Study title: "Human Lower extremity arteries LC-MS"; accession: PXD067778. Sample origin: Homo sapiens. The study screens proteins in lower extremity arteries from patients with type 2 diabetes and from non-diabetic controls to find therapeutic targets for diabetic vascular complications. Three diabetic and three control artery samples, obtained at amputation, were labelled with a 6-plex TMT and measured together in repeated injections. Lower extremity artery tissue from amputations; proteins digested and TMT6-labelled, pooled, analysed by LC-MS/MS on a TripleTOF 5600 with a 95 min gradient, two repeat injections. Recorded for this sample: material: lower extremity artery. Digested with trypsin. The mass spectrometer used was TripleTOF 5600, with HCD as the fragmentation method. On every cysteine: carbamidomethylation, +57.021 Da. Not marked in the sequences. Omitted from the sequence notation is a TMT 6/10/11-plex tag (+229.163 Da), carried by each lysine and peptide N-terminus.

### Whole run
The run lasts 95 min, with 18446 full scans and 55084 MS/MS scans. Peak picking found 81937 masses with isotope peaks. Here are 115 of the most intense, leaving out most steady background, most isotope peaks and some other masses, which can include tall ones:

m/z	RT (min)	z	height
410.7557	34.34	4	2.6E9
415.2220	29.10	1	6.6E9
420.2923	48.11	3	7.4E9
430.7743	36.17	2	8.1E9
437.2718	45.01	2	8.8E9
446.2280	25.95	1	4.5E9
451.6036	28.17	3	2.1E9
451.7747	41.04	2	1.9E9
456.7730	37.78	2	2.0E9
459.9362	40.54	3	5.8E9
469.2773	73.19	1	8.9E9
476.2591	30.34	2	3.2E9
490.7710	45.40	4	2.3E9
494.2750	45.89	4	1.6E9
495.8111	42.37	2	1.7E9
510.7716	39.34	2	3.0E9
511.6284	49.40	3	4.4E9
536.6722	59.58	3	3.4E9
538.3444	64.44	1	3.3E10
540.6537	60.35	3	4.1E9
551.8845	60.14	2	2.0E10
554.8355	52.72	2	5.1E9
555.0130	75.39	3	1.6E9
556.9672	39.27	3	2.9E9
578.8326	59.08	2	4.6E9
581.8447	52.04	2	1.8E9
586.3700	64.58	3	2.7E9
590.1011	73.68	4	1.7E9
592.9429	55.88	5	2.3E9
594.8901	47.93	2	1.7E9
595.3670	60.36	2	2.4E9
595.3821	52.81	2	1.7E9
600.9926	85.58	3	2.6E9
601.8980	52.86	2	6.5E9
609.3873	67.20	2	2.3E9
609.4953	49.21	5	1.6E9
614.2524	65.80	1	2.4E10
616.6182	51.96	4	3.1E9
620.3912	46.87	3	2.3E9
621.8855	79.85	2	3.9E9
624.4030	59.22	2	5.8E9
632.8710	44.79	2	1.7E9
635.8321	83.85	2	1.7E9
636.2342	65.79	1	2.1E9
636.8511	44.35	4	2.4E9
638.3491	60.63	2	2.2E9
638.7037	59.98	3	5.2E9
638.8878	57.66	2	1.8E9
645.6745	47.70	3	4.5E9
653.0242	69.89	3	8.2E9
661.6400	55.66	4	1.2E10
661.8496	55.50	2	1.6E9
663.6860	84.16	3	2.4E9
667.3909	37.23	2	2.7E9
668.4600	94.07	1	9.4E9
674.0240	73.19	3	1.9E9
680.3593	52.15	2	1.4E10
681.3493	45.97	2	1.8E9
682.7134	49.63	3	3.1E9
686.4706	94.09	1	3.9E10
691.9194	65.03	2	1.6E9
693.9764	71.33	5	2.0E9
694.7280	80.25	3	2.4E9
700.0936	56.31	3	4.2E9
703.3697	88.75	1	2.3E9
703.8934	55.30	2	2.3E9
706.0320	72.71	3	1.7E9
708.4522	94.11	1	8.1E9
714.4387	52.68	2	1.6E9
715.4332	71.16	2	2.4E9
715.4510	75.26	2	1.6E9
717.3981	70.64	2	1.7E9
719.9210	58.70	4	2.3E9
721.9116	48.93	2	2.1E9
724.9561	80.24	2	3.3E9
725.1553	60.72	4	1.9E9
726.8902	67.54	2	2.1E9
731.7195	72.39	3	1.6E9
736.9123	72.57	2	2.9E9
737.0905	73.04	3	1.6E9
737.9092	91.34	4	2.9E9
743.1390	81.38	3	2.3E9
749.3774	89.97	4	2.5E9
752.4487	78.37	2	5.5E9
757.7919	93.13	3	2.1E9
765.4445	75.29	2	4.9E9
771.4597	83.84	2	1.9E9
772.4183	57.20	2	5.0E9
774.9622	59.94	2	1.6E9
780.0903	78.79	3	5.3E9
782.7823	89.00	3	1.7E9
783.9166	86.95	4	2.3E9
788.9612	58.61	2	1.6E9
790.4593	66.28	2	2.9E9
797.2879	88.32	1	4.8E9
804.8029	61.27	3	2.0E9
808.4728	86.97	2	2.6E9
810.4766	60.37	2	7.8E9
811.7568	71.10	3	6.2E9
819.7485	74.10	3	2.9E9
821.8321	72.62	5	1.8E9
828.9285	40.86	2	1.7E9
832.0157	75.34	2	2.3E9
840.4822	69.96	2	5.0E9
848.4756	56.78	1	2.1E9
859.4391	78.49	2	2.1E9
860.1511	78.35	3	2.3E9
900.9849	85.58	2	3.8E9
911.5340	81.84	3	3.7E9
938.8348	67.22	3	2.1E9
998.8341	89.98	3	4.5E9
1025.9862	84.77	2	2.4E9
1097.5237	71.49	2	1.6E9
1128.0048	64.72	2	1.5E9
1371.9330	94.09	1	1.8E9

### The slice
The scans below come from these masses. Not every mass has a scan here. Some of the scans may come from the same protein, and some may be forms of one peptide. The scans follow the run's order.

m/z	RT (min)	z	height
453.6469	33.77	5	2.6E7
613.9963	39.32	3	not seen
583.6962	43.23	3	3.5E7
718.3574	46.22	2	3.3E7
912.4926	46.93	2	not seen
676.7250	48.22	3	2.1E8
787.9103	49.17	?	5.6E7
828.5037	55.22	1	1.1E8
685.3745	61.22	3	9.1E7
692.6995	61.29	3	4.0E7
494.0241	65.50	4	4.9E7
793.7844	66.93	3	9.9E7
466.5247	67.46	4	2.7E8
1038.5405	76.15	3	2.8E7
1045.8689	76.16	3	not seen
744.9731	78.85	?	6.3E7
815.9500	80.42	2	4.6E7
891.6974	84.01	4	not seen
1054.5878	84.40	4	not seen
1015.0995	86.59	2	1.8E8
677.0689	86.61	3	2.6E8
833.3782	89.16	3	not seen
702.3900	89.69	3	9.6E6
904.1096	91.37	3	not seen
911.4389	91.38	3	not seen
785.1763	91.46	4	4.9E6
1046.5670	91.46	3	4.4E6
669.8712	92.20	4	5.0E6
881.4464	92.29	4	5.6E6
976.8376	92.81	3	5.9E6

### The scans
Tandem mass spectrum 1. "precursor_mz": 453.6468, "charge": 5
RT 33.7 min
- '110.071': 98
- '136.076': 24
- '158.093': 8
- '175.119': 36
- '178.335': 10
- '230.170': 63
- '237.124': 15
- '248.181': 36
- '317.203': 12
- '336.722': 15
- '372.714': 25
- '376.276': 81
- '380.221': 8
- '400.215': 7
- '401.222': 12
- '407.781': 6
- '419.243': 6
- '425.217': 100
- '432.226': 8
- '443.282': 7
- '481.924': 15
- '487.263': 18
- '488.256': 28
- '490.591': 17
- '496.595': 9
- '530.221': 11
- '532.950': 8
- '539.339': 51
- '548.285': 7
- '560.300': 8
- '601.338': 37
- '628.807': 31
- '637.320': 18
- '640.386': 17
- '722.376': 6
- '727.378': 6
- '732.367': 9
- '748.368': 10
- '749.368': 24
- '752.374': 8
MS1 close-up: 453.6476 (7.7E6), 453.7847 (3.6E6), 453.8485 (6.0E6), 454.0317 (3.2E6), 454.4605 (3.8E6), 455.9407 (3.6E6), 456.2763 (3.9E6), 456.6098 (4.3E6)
Best match: SVGRDEREDITHTYK, very strong, 99%
Source protein: Protein-glutamine gamma-glutamyltransferase 2 (TGM2, P21980)
Assignments:
376.276,y_1
539.339,y_2
640.386,y_3
317.203,b_1
372.714,b_5^2+
637.320,b_9^2+
425.217,b_9^3+
496.595,b_11^3+
380.221,y_4-H2O^2+
628.807,b_9-NH3^2+
530.221,internal DERE
110.071,imm H
136.076,imm Y
230.170,intact tag

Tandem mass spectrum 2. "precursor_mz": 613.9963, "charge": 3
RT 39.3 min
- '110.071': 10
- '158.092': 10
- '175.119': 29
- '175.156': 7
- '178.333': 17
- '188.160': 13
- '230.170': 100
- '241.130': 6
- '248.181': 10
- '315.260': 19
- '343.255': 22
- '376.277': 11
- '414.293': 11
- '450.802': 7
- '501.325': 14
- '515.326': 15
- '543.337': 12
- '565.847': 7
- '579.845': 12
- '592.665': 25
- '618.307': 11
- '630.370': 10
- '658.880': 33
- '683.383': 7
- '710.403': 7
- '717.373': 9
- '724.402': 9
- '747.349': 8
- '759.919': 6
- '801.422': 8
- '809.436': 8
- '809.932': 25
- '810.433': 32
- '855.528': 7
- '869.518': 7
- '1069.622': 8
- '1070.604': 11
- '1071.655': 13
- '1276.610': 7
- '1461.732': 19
Best match: LAEKEETGMAM(ox)R, strong, 90%; else LAEKEETGM(ox)AMR, very weak, 5%
Source protein: Protein-glutamine gamma-glutamyltransferase 2 (TGM2, P21980)
Assignments under the best match:
175.119,y_1
343.255,b_1
414.293,b_2
543.337,b_3
450.802,b_4^2+
515.326,b_5^2+
579.845,b_6^2+
630.370,b_7^2+
658.880,b_8^2+
724.402,b_9^2+
759.919,b_10^2+
158.092,y_1-NH3
618.307,y_6-CH4SO
747.349,y_7-CH4SO
315.260,a_1
592.665,precursor-CH4SO^3+
230.170,intact tag

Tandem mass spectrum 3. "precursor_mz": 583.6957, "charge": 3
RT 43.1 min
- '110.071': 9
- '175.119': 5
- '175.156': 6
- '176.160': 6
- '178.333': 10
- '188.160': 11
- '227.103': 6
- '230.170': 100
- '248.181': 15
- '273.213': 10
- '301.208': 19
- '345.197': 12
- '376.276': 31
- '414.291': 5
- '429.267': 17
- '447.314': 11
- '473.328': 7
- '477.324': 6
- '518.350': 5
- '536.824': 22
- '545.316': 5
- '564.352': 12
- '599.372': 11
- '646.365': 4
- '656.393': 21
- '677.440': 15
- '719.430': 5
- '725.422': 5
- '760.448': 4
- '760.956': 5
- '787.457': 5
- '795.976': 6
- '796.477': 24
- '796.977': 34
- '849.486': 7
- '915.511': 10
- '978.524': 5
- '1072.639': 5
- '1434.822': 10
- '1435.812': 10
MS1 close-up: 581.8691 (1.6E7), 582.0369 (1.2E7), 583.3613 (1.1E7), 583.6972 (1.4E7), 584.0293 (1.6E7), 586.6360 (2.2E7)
Best match: AIKEGDLSTK, very strong, 99%
Source protein: Protein-glutamine gamma-glutamyltransferase 2 (TGM2, P21980)
Assignments:
376.276,y_1
477.324,y_2
564.352,y_3
677.440,y_4
849.486,y_6
978.524,y_7
301.208,b_1
414.291,b_2
1072.639,b_6
536.824,b_6^2+
273.213,a_1
230.170,intact tag

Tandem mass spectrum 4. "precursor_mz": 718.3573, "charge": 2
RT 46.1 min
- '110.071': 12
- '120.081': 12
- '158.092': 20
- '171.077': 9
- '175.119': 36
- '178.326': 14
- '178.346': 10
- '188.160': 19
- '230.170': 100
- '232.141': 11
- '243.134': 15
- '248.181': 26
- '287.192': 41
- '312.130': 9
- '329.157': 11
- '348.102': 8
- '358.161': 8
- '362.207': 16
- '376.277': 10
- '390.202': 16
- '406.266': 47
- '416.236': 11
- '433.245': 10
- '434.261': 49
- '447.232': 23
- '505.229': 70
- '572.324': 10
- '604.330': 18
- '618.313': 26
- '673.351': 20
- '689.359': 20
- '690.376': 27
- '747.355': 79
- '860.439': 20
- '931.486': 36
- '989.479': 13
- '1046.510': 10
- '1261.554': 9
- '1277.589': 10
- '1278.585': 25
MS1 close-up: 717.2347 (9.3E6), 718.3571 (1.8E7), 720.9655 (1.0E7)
Best match: CDLELETNGR, very strong, 99%
Source protein: Protein-glutamine gamma-glutamyltransferase 2 (TGM2, P21980)
Assignments:
175.119,y_1
232.141,y_2
447.232,y_4
689.359,y_6
931.486,y_8
1046.510,y_9
390.202,b_1
505.229,b_2
618.313,b_3
747.355,b_4
860.439,b_5
989.479,b_6
158.092,y_1-NH3
329.157,y_3-NH3
362.207,a_1
243.134,internal LE
358.161,internal DLE
230.170,intact tag

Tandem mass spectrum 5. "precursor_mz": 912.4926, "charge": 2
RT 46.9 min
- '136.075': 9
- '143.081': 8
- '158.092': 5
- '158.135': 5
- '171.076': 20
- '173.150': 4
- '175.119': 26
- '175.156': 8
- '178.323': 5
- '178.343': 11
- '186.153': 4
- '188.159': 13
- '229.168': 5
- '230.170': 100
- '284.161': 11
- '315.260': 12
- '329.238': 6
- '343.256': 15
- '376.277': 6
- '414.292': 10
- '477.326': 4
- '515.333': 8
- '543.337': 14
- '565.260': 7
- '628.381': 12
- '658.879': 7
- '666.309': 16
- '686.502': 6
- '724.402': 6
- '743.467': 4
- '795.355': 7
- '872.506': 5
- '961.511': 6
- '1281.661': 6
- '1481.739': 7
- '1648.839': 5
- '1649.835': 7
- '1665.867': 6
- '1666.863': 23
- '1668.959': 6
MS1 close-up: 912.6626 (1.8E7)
Against scan 2, the neutral mass is about 16.00 Da lighter. Recurring here: scan 2's b_1, b_2, b_3, b_8^2+, b_9^2+ and y_1.
Best match: LAEKEETGMAMR, very strong, 99%
Source protein: Protein-glutamine gamma-glutamyltransferase 2 (TGM2, P21980)
Assignments:
175.119,y_1
565.260,y_5
666.309,y_6
795.355,y_7
1281.661,y_9
1481.739,y_11
343.256,b_1
414.292,b_2
543.337,b_3
658.879,b_8^2+
724.402,b_9^2+
158.092,y_1-NH3
315.260,a_1
515.333,a_3
230.170,intact tag

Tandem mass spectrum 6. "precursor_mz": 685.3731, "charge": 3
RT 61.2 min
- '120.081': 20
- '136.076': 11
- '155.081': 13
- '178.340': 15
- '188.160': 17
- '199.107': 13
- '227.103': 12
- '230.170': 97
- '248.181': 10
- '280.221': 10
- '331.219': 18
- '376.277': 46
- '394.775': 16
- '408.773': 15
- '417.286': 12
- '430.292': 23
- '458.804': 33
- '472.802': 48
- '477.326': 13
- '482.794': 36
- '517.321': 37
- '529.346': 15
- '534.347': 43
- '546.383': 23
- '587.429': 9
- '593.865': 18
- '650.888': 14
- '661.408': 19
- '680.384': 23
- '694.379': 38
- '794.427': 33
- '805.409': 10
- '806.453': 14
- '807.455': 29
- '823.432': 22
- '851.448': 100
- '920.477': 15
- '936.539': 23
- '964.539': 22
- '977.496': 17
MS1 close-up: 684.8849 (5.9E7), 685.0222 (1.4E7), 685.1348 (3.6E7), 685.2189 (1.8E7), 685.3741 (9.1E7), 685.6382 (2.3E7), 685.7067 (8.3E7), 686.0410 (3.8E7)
Best match: TVSYNGILGPECGTK, very strong, 99%
Source protein: Protein-glutamine gamma-glutamyltransferase 2 (TGM2, P21980)
Assignments:
376.277,y_1
477.326,y_2
534.347,y_3
694.379,y_4
920.477,y_6
977.496,y_7
331.219,b_1
430.292,b_2
517.321,b_3
680.384,b_4
794.427,b_5
851.448,b_6
964.539,b_7
805.409,y_5-H2O
936.539,a_7
155.081,internal GP
199.107,internal PE-CO
227.103,internal PE
136.076,imm Y
230.170,intact tag

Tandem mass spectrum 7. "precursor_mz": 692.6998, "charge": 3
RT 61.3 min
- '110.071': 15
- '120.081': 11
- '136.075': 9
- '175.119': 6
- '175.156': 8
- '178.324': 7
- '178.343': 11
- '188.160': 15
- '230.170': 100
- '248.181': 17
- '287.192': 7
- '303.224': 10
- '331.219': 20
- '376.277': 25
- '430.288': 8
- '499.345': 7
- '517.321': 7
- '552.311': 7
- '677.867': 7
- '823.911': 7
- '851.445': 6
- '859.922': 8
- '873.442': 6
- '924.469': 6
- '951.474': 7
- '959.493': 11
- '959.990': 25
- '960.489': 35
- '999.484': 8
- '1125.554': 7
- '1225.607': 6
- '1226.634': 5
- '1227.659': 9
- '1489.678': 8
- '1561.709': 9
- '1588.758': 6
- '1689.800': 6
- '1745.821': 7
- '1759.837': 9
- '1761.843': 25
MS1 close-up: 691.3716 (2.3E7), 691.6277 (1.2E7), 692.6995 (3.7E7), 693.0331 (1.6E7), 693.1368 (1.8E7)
Best match: TVSYNGILGPECGTK plus a sodium ion in place of a proton (+21.982 Da), site not determined, weak, 40%
Source protein: Protein-glutamine gamma-glutamyltransferase 2 (TGM2, P21980), if the peptide is right
Assignments:
376.277,y_1
999.484,y_7
823.911,y_13^2+
873.442,y_14^2+
331.219,b_1
430.288,b_2
517.321,b_3
851.445,b_6
303.224,a_1
136.075,imm Y
230.170,intact tag

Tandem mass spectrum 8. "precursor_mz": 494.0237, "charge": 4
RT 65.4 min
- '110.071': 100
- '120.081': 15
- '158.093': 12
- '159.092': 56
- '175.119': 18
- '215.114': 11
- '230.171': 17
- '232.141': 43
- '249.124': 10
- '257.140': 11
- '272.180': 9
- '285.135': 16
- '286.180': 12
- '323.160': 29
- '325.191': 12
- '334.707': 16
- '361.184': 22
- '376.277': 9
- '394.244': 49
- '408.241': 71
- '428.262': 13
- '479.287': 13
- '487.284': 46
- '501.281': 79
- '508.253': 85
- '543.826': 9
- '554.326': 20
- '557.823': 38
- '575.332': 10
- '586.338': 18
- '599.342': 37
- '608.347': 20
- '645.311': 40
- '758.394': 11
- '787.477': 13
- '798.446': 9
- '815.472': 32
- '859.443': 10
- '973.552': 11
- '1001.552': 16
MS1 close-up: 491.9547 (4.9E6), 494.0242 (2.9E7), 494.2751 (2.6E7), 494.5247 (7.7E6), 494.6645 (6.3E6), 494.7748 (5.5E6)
Best match: RGQPFWLTLHFEGR, very strong, 99%
Source protein: Protein-glutamine gamma-glutamyltransferase 2 (TGM2, P21980)
Assignments:
175.119,y_1
232.141,y_2
361.184,y_3
508.253,y_4
645.311,y_5
323.160,y_5^2+
758.394,y_6
859.443,y_7
286.180,b_3^2+
334.707,b_4^2+
815.472,b_5
408.241,b_5^2+
1001.552,b_6
501.281,b_6^2+
557.823,b_7^2+
608.347,b_8^2+
158.093,y_1-NH3
215.114,y_2-NH3
554.326,b_3-NH3
798.446,b_5-NH3
599.342,b_8-H2O^2+
787.477,a_5
257.140,internal HF-CO
285.135,internal HF
110.071,imm H
120.081,imm F
159.092,imm W
230.171,intact tag

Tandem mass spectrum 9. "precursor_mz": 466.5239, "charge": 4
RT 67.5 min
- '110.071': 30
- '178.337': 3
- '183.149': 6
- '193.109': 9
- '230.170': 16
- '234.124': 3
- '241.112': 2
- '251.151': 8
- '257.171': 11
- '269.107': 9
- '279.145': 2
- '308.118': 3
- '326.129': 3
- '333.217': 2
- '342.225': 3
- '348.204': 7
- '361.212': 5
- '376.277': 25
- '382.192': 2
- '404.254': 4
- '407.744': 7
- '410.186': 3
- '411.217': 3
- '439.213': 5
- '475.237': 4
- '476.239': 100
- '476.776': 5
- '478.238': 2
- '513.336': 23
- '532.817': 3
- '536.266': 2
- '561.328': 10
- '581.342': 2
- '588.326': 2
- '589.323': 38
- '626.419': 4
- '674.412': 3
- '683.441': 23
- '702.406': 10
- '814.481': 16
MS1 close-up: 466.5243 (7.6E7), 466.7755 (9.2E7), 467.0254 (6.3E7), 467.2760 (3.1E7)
Best match: MDLLPLHMGLHK, very strong, 99%
Source protein: Protein-glutamine gamma-glutamyltransferase 2 (TGM2, P21980)
Assignments:
376.277,y_1
513.336,y_2
257.171,y_2^2+
626.419,y_3
683.441,y_4
342.225,y_4^2+
814.481,y_5
407.744,y_5^2+
532.817,y_7^2+
581.342,y_8^2+
361.212,b_1
476.239,b_2
589.323,b_3
702.406,b_4
333.217,a_1
561.328,a_3
674.412,a_4
241.112,internal HM-CO
251.151,internal LH
269.107,internal HM
326.129,internal HMG
348.204,internal PLH
382.192,internal LHM
439.213,internal LHMG
536.266,internal PLHMG
110.071,imm H
230.170,intact tag

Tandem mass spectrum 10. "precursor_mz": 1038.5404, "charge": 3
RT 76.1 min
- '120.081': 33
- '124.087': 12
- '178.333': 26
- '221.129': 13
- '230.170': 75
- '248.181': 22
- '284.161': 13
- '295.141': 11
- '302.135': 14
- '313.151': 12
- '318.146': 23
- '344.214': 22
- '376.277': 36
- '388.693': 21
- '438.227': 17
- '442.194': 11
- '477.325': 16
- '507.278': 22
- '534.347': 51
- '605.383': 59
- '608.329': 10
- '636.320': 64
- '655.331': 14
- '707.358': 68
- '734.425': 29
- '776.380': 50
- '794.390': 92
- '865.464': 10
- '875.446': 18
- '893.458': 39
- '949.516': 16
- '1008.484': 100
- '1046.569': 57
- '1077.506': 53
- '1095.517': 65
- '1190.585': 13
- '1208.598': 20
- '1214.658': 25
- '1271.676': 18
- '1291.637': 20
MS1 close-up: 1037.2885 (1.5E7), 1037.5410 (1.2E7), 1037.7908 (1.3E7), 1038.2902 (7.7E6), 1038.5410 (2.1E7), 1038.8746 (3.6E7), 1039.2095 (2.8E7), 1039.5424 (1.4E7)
Best match: NYEASVDSLTFSVVTGPAPSQEAGTK, very strong, 99%
Source protein: Protein-glutamine gamma-glutamyltransferase 2 (TGM2, P21980)
Assignments:
376.277,y_1
477.325,y_2
534.347,y_3
605.383,y_4
734.425,y_5
949.516,y_7
1046.569,y_8
1214.658,y_10
1271.676,y_11
344.214,b_1
507.278,b_2
636.320,b_3
707.358,b_4
794.390,b_5
893.458,b_6
1008.484,b_7
1095.517,b_8
1208.598,b_9
776.380,b_5-H2O
875.446,b_6-H2O
1077.506,b_8-H2O
1190.585,b_9-H2O
1291.637,b_10-H2O
608.329,a_3
865.464,a_6
295.141,internal PSQ-H2O
302.135,internal SVD
313.151,internal PSQ
442.194,internal PSQE
120.081,imm F
230.170,intact tag

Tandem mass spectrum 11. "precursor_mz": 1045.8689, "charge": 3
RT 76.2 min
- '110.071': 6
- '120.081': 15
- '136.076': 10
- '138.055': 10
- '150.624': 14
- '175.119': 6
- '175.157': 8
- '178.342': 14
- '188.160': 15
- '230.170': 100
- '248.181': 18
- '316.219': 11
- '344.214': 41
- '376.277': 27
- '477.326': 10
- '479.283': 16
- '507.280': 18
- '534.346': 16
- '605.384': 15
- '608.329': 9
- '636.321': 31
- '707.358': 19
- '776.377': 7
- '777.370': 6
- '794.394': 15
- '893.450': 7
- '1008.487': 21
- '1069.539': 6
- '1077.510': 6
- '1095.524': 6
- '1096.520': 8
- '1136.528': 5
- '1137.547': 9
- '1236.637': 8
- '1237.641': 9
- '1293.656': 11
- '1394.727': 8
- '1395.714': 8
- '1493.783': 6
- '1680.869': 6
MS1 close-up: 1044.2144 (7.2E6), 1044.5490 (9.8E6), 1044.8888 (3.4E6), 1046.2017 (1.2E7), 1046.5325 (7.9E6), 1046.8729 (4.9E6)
Against scan 10, the neutral mass is about 21.99 Da heavier. Recurring here: scan 10's b_4, b_5, b_7, b_8, y_1, y_2, y_3 and y_4. Shifted by that mass: scan 10's y_10 to 1236.637, y_11 to 1293.656.
Best match: NYEASVDSLTFSVVTGPAPSQEAGTK with a sodium ion in place of a proton (+21.982 Da) (unlocalised), strong, 90%
Source protein: Protein-glutamine gamma-glutamyltransferase 2 (TGM2, P21980)
Assignments:
376.277,y_1
477.326,y_2
534.346,y_3
605.384,y_4
1236.637,y_10
1293.656,y_11
1394.727,y_12
1493.783,y_13
344.214,b_1
507.280,b_2
636.321,b_3
707.358,b_4
794.394,b_5
1008.487,b_7
1095.524,b_8
776.377,b_5-H2O
777.370,b_5-NH3
1077.510,b_8-H2O
316.219,a_1
479.283,a_2
608.329,a_3
120.081,imm F
136.076,imm Y
230.170,intact tag
1096.520,b_8 isotope
1237.641,y_10 isotope

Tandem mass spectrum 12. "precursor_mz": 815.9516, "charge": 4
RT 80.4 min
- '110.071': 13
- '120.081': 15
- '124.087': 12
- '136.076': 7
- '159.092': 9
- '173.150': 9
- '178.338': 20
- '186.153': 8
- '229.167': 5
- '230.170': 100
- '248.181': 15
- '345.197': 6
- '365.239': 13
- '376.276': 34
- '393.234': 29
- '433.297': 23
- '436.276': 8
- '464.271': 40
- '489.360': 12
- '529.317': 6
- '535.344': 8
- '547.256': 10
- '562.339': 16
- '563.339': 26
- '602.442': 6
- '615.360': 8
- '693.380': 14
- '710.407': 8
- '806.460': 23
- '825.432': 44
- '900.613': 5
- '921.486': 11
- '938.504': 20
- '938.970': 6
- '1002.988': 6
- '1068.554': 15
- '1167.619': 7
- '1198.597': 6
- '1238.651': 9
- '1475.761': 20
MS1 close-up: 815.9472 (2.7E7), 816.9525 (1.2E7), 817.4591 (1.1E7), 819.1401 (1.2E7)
Best match: LADIDKDGMLDDDEFALANHLIK isolated at M+1, moderate, 75%
Source protein: EH domain-containing protein 3 (EHD3, Q9NZN3), if the peptide is right
Assignments:
376.276,y_1
489.360,y_2
602.442,y_3
529.317,b_3
615.360,b_7^2+
1002.988,b_14^2+
110.071,imm H
120.081,imm F
230.170,intact tag

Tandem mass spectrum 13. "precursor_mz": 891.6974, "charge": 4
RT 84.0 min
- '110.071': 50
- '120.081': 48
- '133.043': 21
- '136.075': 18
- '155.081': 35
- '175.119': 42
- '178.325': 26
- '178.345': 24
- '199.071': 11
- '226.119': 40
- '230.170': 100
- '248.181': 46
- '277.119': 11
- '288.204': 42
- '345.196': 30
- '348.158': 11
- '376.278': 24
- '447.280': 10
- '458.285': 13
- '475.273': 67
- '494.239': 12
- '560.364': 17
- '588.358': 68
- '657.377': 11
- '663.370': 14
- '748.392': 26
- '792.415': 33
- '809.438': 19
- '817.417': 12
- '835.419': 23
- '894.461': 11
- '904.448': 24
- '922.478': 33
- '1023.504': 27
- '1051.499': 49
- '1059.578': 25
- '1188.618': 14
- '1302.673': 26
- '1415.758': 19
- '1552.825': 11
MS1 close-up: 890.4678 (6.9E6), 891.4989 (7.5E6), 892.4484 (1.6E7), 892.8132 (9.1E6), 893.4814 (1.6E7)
Best match: SGTICSSELPGAFEAAGFHLNEHLYNMIIR, strong, 90%
Source protein: Calpain small subunit 1 (CAPNS1, P04632)
Assignments:
175.119,y_1
288.204,y_2
809.438,y_6
1059.578,y_8
1188.618,y_9
1302.673,y_10
1415.758,y_11
1552.825,y_12
475.273,b_3
588.358,b_4
748.392,b_5
835.419,b_6
1051.499,b_8
792.415,y_6-NH3
817.417,b_6-H2O
904.448,b_7-H2O
447.280,a_3
560.364,a_4
1023.504,a_8
155.081,internal PG
226.119,internal PGA
277.119,internal FE
348.158,internal AFE
494.239,internal HLNE
110.071,imm H
120.081,imm F
133.043,imm C(cam)
136.075,imm Y
230.170,intact tag

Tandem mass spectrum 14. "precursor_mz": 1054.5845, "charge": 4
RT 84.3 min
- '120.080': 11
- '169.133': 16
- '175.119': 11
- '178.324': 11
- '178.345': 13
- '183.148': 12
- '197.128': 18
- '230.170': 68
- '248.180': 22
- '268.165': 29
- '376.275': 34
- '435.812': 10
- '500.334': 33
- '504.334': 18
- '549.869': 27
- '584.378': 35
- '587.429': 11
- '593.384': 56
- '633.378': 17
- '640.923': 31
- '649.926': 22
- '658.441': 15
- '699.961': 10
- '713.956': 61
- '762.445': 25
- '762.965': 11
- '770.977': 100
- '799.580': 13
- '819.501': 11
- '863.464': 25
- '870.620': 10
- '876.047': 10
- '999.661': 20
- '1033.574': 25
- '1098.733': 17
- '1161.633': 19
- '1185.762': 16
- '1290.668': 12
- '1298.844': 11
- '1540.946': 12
Best match: KLVAEVSLQNPLPVALEGCTFTVEGAGLTEEQK, very strong, 99%
Source protein: Protein-glutamine gamma-glutamyltransferase 2 (TGM2, P21980)
Assignments:
376.275,y_1
504.334,y_2
633.378,y_3
863.464,y_5
1033.574,y_7
1161.633,y_9
1290.668,y_10
587.429,b_1
799.580,b_3
870.620,b_4
435.812,b_4^2+
999.661,b_5
500.334,b_5^2+
1098.733,b_6
549.869,b_6^2+
1185.762,b_7
593.384,b_7^2+
1298.844,b_8
649.926,b_8^2+
713.956,b_9^2+
1540.946,b_10
770.977,b_10^2+
819.501,b_11^2+
876.047,b_12^2+
584.378,b_7-H2O^2+
640.923,b_8-H2O^2+
169.133,internal PV-CO
197.128,internal PV
268.165,internal PVA
120.080,imm F
230.170,intact tag

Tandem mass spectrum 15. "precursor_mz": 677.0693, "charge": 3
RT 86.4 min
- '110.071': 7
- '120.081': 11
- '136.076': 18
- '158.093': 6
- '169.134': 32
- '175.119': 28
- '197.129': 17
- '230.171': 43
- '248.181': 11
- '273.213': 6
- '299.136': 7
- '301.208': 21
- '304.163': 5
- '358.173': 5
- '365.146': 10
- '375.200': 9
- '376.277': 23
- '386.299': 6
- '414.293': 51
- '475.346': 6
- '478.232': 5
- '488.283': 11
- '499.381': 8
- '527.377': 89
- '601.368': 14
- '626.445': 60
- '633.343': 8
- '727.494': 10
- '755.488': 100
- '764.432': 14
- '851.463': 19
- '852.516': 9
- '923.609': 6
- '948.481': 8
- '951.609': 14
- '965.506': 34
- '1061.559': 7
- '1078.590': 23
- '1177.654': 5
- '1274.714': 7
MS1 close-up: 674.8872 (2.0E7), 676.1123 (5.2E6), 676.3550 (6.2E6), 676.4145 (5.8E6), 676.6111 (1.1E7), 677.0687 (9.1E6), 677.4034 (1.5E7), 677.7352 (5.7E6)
Best match: ALLVEPVINSYLLAER, very strong, 99%
Source protein: Protein-glutamine gamma-glutamyltransferase 2 (TGM2, P21980)
Assignments:
175.119,y_1
304.163,y_2
375.200,y_3
488.283,y_4
601.368,y_5
764.432,y_6
851.463,y_7
965.506,y_8
1078.590,y_9
1177.654,y_10
1274.714,y_11
301.208,b_1
414.293,b_2
527.377,b_3
626.445,b_4
755.488,b_5
951.609,b_7
158.093,y_1-NH3
358.173,y_3-NH3
948.481,y_8-NH3
1061.559,y_9-NH3
273.213,a_1
386.299,a_2
499.381,a_3
727.494,a_5
923.609,a_7
169.134,internal PV-CO
197.129,internal PV
365.146,internal NSY
478.232,internal INSY
136.076,imm Y
230.171,intact tag

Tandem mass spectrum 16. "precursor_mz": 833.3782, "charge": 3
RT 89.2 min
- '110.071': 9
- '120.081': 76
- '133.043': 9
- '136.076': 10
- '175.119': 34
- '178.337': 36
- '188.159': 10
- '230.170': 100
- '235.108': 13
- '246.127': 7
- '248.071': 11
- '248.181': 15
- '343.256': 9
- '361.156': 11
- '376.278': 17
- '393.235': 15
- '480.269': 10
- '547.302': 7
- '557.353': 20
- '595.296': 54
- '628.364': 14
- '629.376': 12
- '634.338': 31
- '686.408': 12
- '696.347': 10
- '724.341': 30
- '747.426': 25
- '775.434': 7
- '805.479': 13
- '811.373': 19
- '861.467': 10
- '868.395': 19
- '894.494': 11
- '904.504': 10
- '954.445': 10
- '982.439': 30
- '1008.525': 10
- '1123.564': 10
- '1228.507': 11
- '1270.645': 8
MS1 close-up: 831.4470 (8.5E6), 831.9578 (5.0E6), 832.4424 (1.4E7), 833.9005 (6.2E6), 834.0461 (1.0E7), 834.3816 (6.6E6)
Best match: YSDESGNMDFDNFISCLVR, very strong, 99%
Source protein: Calpain small subunit 1 (CAPNS1, P04632)
Assignments:
175.119,y_1
547.302,y_4
634.338,y_5
747.426,y_6
894.494,y_7
1123.564,y_9
1270.645,y_10
393.235,b_1
480.269,b_2
595.296,b_3
724.341,b_4
811.373,b_5
868.395,b_6
982.439,b_7
1228.507,b_9
696.347,a_4
954.445,a_7
248.071,internal SC
361.156,internal ISC
120.081,imm F
133.043,imm C(cam)
136.076,imm Y
230.170,intact tag

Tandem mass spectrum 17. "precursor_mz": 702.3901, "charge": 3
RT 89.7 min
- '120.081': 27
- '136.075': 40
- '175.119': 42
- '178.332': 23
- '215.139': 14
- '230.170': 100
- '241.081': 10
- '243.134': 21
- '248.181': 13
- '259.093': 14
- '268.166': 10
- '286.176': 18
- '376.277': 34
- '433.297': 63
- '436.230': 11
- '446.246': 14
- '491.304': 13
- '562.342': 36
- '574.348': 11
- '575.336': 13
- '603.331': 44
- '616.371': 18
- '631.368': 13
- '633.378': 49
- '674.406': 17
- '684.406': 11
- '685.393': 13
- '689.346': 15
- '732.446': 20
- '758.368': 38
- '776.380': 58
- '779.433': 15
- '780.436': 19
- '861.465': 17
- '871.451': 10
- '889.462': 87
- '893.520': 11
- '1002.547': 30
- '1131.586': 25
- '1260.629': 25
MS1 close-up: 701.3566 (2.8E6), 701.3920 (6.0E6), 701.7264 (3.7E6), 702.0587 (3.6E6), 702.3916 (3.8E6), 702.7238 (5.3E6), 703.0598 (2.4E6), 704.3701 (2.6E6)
Best match: SEWGSLLEELVAEGK, very strong, 99%
Source protein: ATP-dependent 6-phosphofructokinase, liver type (PFKL, P17858)
Assignments:
376.277,y_1
433.297,y_2
562.342,y_3
633.378,y_4
732.446,y_5
446.246,b_2
689.346,b_4
776.380,b_5
889.462,b_6
1002.547,b_7
1131.586,b_8
1260.629,b_9
758.368,b_5-H2O
871.451,b_6-H2O
861.465,a_6
215.139,internal LE-CO
241.081,internal EE-H2O
243.134,internal LE
259.093,internal EE
230.170,intact tag

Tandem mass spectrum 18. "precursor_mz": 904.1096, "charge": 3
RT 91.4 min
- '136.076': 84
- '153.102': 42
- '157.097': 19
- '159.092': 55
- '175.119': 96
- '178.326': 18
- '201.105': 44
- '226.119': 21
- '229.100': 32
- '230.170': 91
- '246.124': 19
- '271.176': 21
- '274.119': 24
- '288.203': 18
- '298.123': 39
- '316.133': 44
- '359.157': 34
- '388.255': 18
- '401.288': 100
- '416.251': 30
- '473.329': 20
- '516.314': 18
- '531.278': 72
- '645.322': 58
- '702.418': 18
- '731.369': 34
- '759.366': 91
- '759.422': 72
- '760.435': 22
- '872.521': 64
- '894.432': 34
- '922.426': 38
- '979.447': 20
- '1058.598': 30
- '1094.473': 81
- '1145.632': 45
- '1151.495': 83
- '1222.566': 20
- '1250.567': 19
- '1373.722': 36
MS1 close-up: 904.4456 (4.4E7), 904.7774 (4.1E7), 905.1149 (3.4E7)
Best match: WDNNYGDGVSPMSWIGSVDILR, very strong, 99%
Source protein: Protein-glutamine gamma-glutamyltransferase 2 (TGM2, P21980)
Assignments:
175.119,y_1
288.203,y_2
401.288,y_3
516.314,y_4
702.418,y_6
872.521,y_8
1058.598,y_9
1145.632,y_10
1373.722,y_12
416.251,b_1
531.278,b_2
645.322,b_3
759.366,b_4
922.426,b_5
979.447,b_6
1094.473,b_7
1151.495,b_8
1250.567,b_9
271.176,y_2-NH3
388.255,a_1
731.369,a_4
894.432,a_5
1222.566,a_9
157.097,internal GV
201.105,internal PM-CO
229.100,internal PM
246.124,internal SW-CO
274.119,internal SW
298.123,internal SPM-H2O
316.133,internal SPM
359.157,internal DGVS
136.076,imm Y
159.092,imm W
230.170,intact tag

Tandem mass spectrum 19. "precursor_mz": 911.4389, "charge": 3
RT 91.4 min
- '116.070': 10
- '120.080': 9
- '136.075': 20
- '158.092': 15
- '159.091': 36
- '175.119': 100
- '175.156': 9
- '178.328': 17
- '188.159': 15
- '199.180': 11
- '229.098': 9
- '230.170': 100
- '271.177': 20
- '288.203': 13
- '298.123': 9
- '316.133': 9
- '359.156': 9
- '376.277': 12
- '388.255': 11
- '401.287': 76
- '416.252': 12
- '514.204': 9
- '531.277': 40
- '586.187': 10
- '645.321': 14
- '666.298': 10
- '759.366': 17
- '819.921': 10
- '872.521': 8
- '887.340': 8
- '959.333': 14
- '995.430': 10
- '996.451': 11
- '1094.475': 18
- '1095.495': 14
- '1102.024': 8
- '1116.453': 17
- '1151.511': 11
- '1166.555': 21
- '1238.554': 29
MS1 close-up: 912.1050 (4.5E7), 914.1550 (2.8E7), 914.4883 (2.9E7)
Best match: unidentified

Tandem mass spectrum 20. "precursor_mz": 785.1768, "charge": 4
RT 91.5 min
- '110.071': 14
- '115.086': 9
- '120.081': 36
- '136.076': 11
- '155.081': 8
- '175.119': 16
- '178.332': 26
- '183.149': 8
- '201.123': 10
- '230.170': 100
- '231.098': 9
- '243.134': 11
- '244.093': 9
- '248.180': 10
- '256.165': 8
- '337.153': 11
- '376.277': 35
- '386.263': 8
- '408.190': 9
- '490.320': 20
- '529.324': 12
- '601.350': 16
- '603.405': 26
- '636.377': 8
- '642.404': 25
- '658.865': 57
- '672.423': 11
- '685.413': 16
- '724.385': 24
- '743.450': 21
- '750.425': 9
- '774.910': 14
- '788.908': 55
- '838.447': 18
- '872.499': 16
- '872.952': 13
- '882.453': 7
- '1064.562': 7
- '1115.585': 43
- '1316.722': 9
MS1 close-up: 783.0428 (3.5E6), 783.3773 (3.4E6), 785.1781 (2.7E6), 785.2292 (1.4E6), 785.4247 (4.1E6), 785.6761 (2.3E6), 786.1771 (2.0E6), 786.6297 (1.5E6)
Best match: RLFAQLAGDDMEVSATELMNILNK, strong, 90%
Source protein: Calpain small subunit 1 (CAPNS1, P04632)
Assignments:
376.277,y_1
490.320,y_2
603.405,y_3
601.350,b_9^2+
1316.722,b_10
658.865,b_10^2+
724.385,b_11^2+
788.908,b_12^2+
838.447,b_13^2+
529.324,y_7-NH3^2+
872.952,b_14-H2O^2+
231.098,internal TE
243.134,internal EL
244.093,internal AGD
120.081,imm F
230.170,intact tag

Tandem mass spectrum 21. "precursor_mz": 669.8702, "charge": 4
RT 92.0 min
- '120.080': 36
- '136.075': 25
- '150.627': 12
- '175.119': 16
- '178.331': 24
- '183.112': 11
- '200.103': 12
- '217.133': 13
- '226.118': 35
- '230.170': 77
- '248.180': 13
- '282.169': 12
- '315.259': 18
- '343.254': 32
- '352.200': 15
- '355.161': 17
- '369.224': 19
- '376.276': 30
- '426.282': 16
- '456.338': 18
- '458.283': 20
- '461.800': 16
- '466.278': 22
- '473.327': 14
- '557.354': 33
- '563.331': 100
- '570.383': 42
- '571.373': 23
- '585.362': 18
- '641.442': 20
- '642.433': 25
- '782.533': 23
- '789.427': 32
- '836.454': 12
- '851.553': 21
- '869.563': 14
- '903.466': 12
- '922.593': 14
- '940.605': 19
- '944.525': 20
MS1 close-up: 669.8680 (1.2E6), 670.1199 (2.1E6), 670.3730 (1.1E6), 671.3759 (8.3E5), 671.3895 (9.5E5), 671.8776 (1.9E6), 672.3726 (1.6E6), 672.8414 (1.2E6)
Best match: ILGGVISAISEAAAQYNPEPPPPR, very strong, 99%
Source protein: Calpain small subunit 1 (CAPNS1, P04632)
Assignments:
175.119,y_1
369.224,y_3
466.278,y_4
563.331,y_5
282.169,y_5^2+
789.427,y_7
903.466,y_8
343.254,b_1
456.338,b_2
570.383,b_4
782.533,b_6
869.563,b_7
940.605,b_8
352.200,y_3-NH3
851.553,b_7-H2O
922.593,b_8-H2O
315.259,a_1
200.103,internal AQ
136.075,imm Y
230.170,intact tag

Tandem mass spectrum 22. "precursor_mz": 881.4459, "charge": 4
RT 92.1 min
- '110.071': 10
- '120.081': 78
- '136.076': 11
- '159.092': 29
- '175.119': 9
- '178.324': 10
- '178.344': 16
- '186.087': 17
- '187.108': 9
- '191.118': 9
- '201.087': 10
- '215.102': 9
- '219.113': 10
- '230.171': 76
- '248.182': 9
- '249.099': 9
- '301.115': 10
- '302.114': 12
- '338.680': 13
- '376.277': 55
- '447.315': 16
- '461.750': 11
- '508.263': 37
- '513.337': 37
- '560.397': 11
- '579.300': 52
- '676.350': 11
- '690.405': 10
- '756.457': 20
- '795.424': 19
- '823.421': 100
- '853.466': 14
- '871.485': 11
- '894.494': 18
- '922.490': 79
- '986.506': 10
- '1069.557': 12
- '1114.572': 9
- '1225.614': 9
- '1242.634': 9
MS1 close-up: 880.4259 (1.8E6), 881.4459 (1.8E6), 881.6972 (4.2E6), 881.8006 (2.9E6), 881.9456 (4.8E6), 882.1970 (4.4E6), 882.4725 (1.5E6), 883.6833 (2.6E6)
Best match: YDAPFVFAEVNADVVDWIQQDDGSVHK, very strong, 99%
Source protein: Protein-glutamine gamma-glutamyltransferase 2 (TGM2, P21980)
Assignments:
376.277,y_1
513.337,y_2
756.457,y_5
871.485,y_6
986.506,y_7
1114.572,y_8
1242.634,y_9
508.263,b_2
579.300,b_3
676.350,b_4
823.421,b_5
922.490,b_6
1069.557,b_7
1225.614,y_9-NH3
795.424,a_5
894.494,a_6
186.087,internal NA
187.108,internal SV
191.118,internal FA-CO
201.087,internal AE
215.102,internal DV
219.113,internal FA
301.115,internal NAD
302.114,internal DW
110.071,imm H
120.081,imm F
136.076,imm Y
159.092,imm W
230.171,intact tag

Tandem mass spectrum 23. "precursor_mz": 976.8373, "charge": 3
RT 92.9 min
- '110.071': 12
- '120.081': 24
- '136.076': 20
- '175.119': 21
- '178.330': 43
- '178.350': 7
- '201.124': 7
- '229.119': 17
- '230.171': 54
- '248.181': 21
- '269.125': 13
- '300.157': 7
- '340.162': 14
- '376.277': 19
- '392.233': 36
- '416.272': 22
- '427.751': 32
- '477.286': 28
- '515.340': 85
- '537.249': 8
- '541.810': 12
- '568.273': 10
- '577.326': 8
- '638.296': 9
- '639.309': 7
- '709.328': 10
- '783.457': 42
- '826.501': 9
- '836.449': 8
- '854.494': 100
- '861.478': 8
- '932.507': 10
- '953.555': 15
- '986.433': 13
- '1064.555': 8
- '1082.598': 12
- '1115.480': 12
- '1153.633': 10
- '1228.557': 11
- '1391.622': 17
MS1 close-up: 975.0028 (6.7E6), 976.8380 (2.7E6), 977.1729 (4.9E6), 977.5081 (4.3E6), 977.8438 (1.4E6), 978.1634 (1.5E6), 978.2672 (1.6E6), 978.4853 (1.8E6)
Best match: SVVPGGGAVEAALSIYLENYATSMGSR, very strong, 99%
Source protein: T-complex protein 1 subunit alpha (TCP1, P17987)
Assignments:
175.119,y_1
537.249,y_5
269.125,y_5^2+
638.296,y_6
709.328,y_7
986.433,y_9
1115.480,y_10
1228.557,y_11
1391.622,y_12
416.272,b_2
515.340,b_3
783.457,b_7
854.494,b_8
953.555,b_9
1082.598,b_10
1153.633,b_11
826.501,a_8
201.124,internal LS
229.119,internal VE
300.157,internal AVE
340.162,internal PGGGA
136.076,imm Y
230.171,intact tag

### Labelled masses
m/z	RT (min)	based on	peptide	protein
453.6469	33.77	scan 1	SVGRDEREDITHTYK	TGM2
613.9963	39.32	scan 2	LAEKEETGMAM(ox)R (site uncertain)	TGM2
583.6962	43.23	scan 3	AIKEGDLSTK	TGM2
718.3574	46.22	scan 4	CDLELETNGR	TGM2
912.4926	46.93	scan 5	LAEKEETGMAMR	TGM2
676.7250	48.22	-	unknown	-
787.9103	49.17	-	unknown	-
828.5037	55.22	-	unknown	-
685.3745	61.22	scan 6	TVSYNGILGPECGTK	TGM2
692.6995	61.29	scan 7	TVSYNGILGPECGTK + a sodium ion in place of a proton (+21.982 Da) (site open) (only a guess)	TGM2, if the peptide is right
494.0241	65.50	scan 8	RGQPFWLTLHFEGR	TGM2
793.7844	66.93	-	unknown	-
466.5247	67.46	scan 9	MDLLPLHMGLHK	TGM2
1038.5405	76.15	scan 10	NYEASVDSLTFSVVTGPAPSQEAGTK	TGM2
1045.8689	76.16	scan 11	NYEASVDSLTFSVVTGPAPSQEAGTK with a sodium ion in place of a proton (+21.982 Da); the site is not settled	TGM2
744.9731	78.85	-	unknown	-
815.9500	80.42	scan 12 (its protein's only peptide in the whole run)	LADIDKDGMLDDDEFALANHLIK isolated at M+1 (uncertain)	EHD3, if the peptide is right (rests on one peptide)
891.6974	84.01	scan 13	SGTICSSELPGAFEAAGFHLNEHLYNMIIR	CAPNS1
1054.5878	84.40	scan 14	KLVAEVSLQNPLPVALEGCTFTVEGAGLTEEQK	TGM2
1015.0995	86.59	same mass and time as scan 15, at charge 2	ALLVEPVINSYLLAER	TGM2
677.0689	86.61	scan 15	ALLVEPVINSYLLAER	TGM2
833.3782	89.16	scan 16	YSDESGNMDFDNFISCLVR	CAPNS1
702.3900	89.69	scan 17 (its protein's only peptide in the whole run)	SEWGSLLEELVAEGK	PFKL (rests on one peptide)
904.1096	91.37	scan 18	WDNNYGDGVSPMSWIGSVDILR	TGM2
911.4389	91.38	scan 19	unknown	-
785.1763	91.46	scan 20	RLFAQLAGDDMEVSATELMNILNK	CAPNS1
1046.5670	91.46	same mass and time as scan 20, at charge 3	RLFAQLAGDDMEVSATELMNILNK	CAPNS1
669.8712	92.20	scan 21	ILGGVISAISEAAAQYNPEPPPPR	CAPNS1
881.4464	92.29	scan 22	YDAPFVFAEVNADVVDWIQQDDGSVHK	TGM2
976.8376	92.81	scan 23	SVVPGGGAVEAALSIYLENYATSMGSR	TCP1

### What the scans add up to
- Scans 1, 2, 3, 4, 5, 6, 8, 9, 10, 11, 14, 15, 18 and 22: 12 peptides of Protein-glutamine gamma-glutamyltransferase 2 (TGM2, P21980). These scans cover residues 10-19, 35-74, 241-262, 378-414, 430-444, 465-476, 513-527, 565-580, 602-634 and 652-663 of its 687 residues. Scan 7 may belong here too.
- Scans 13, 16, 20 and 21: 4 peptides of Calpain small subunit 1 (CAPNS1, P04632). These scans cover residues 61-84, 103-126, 186-215 and 217-235 of its 268 residues.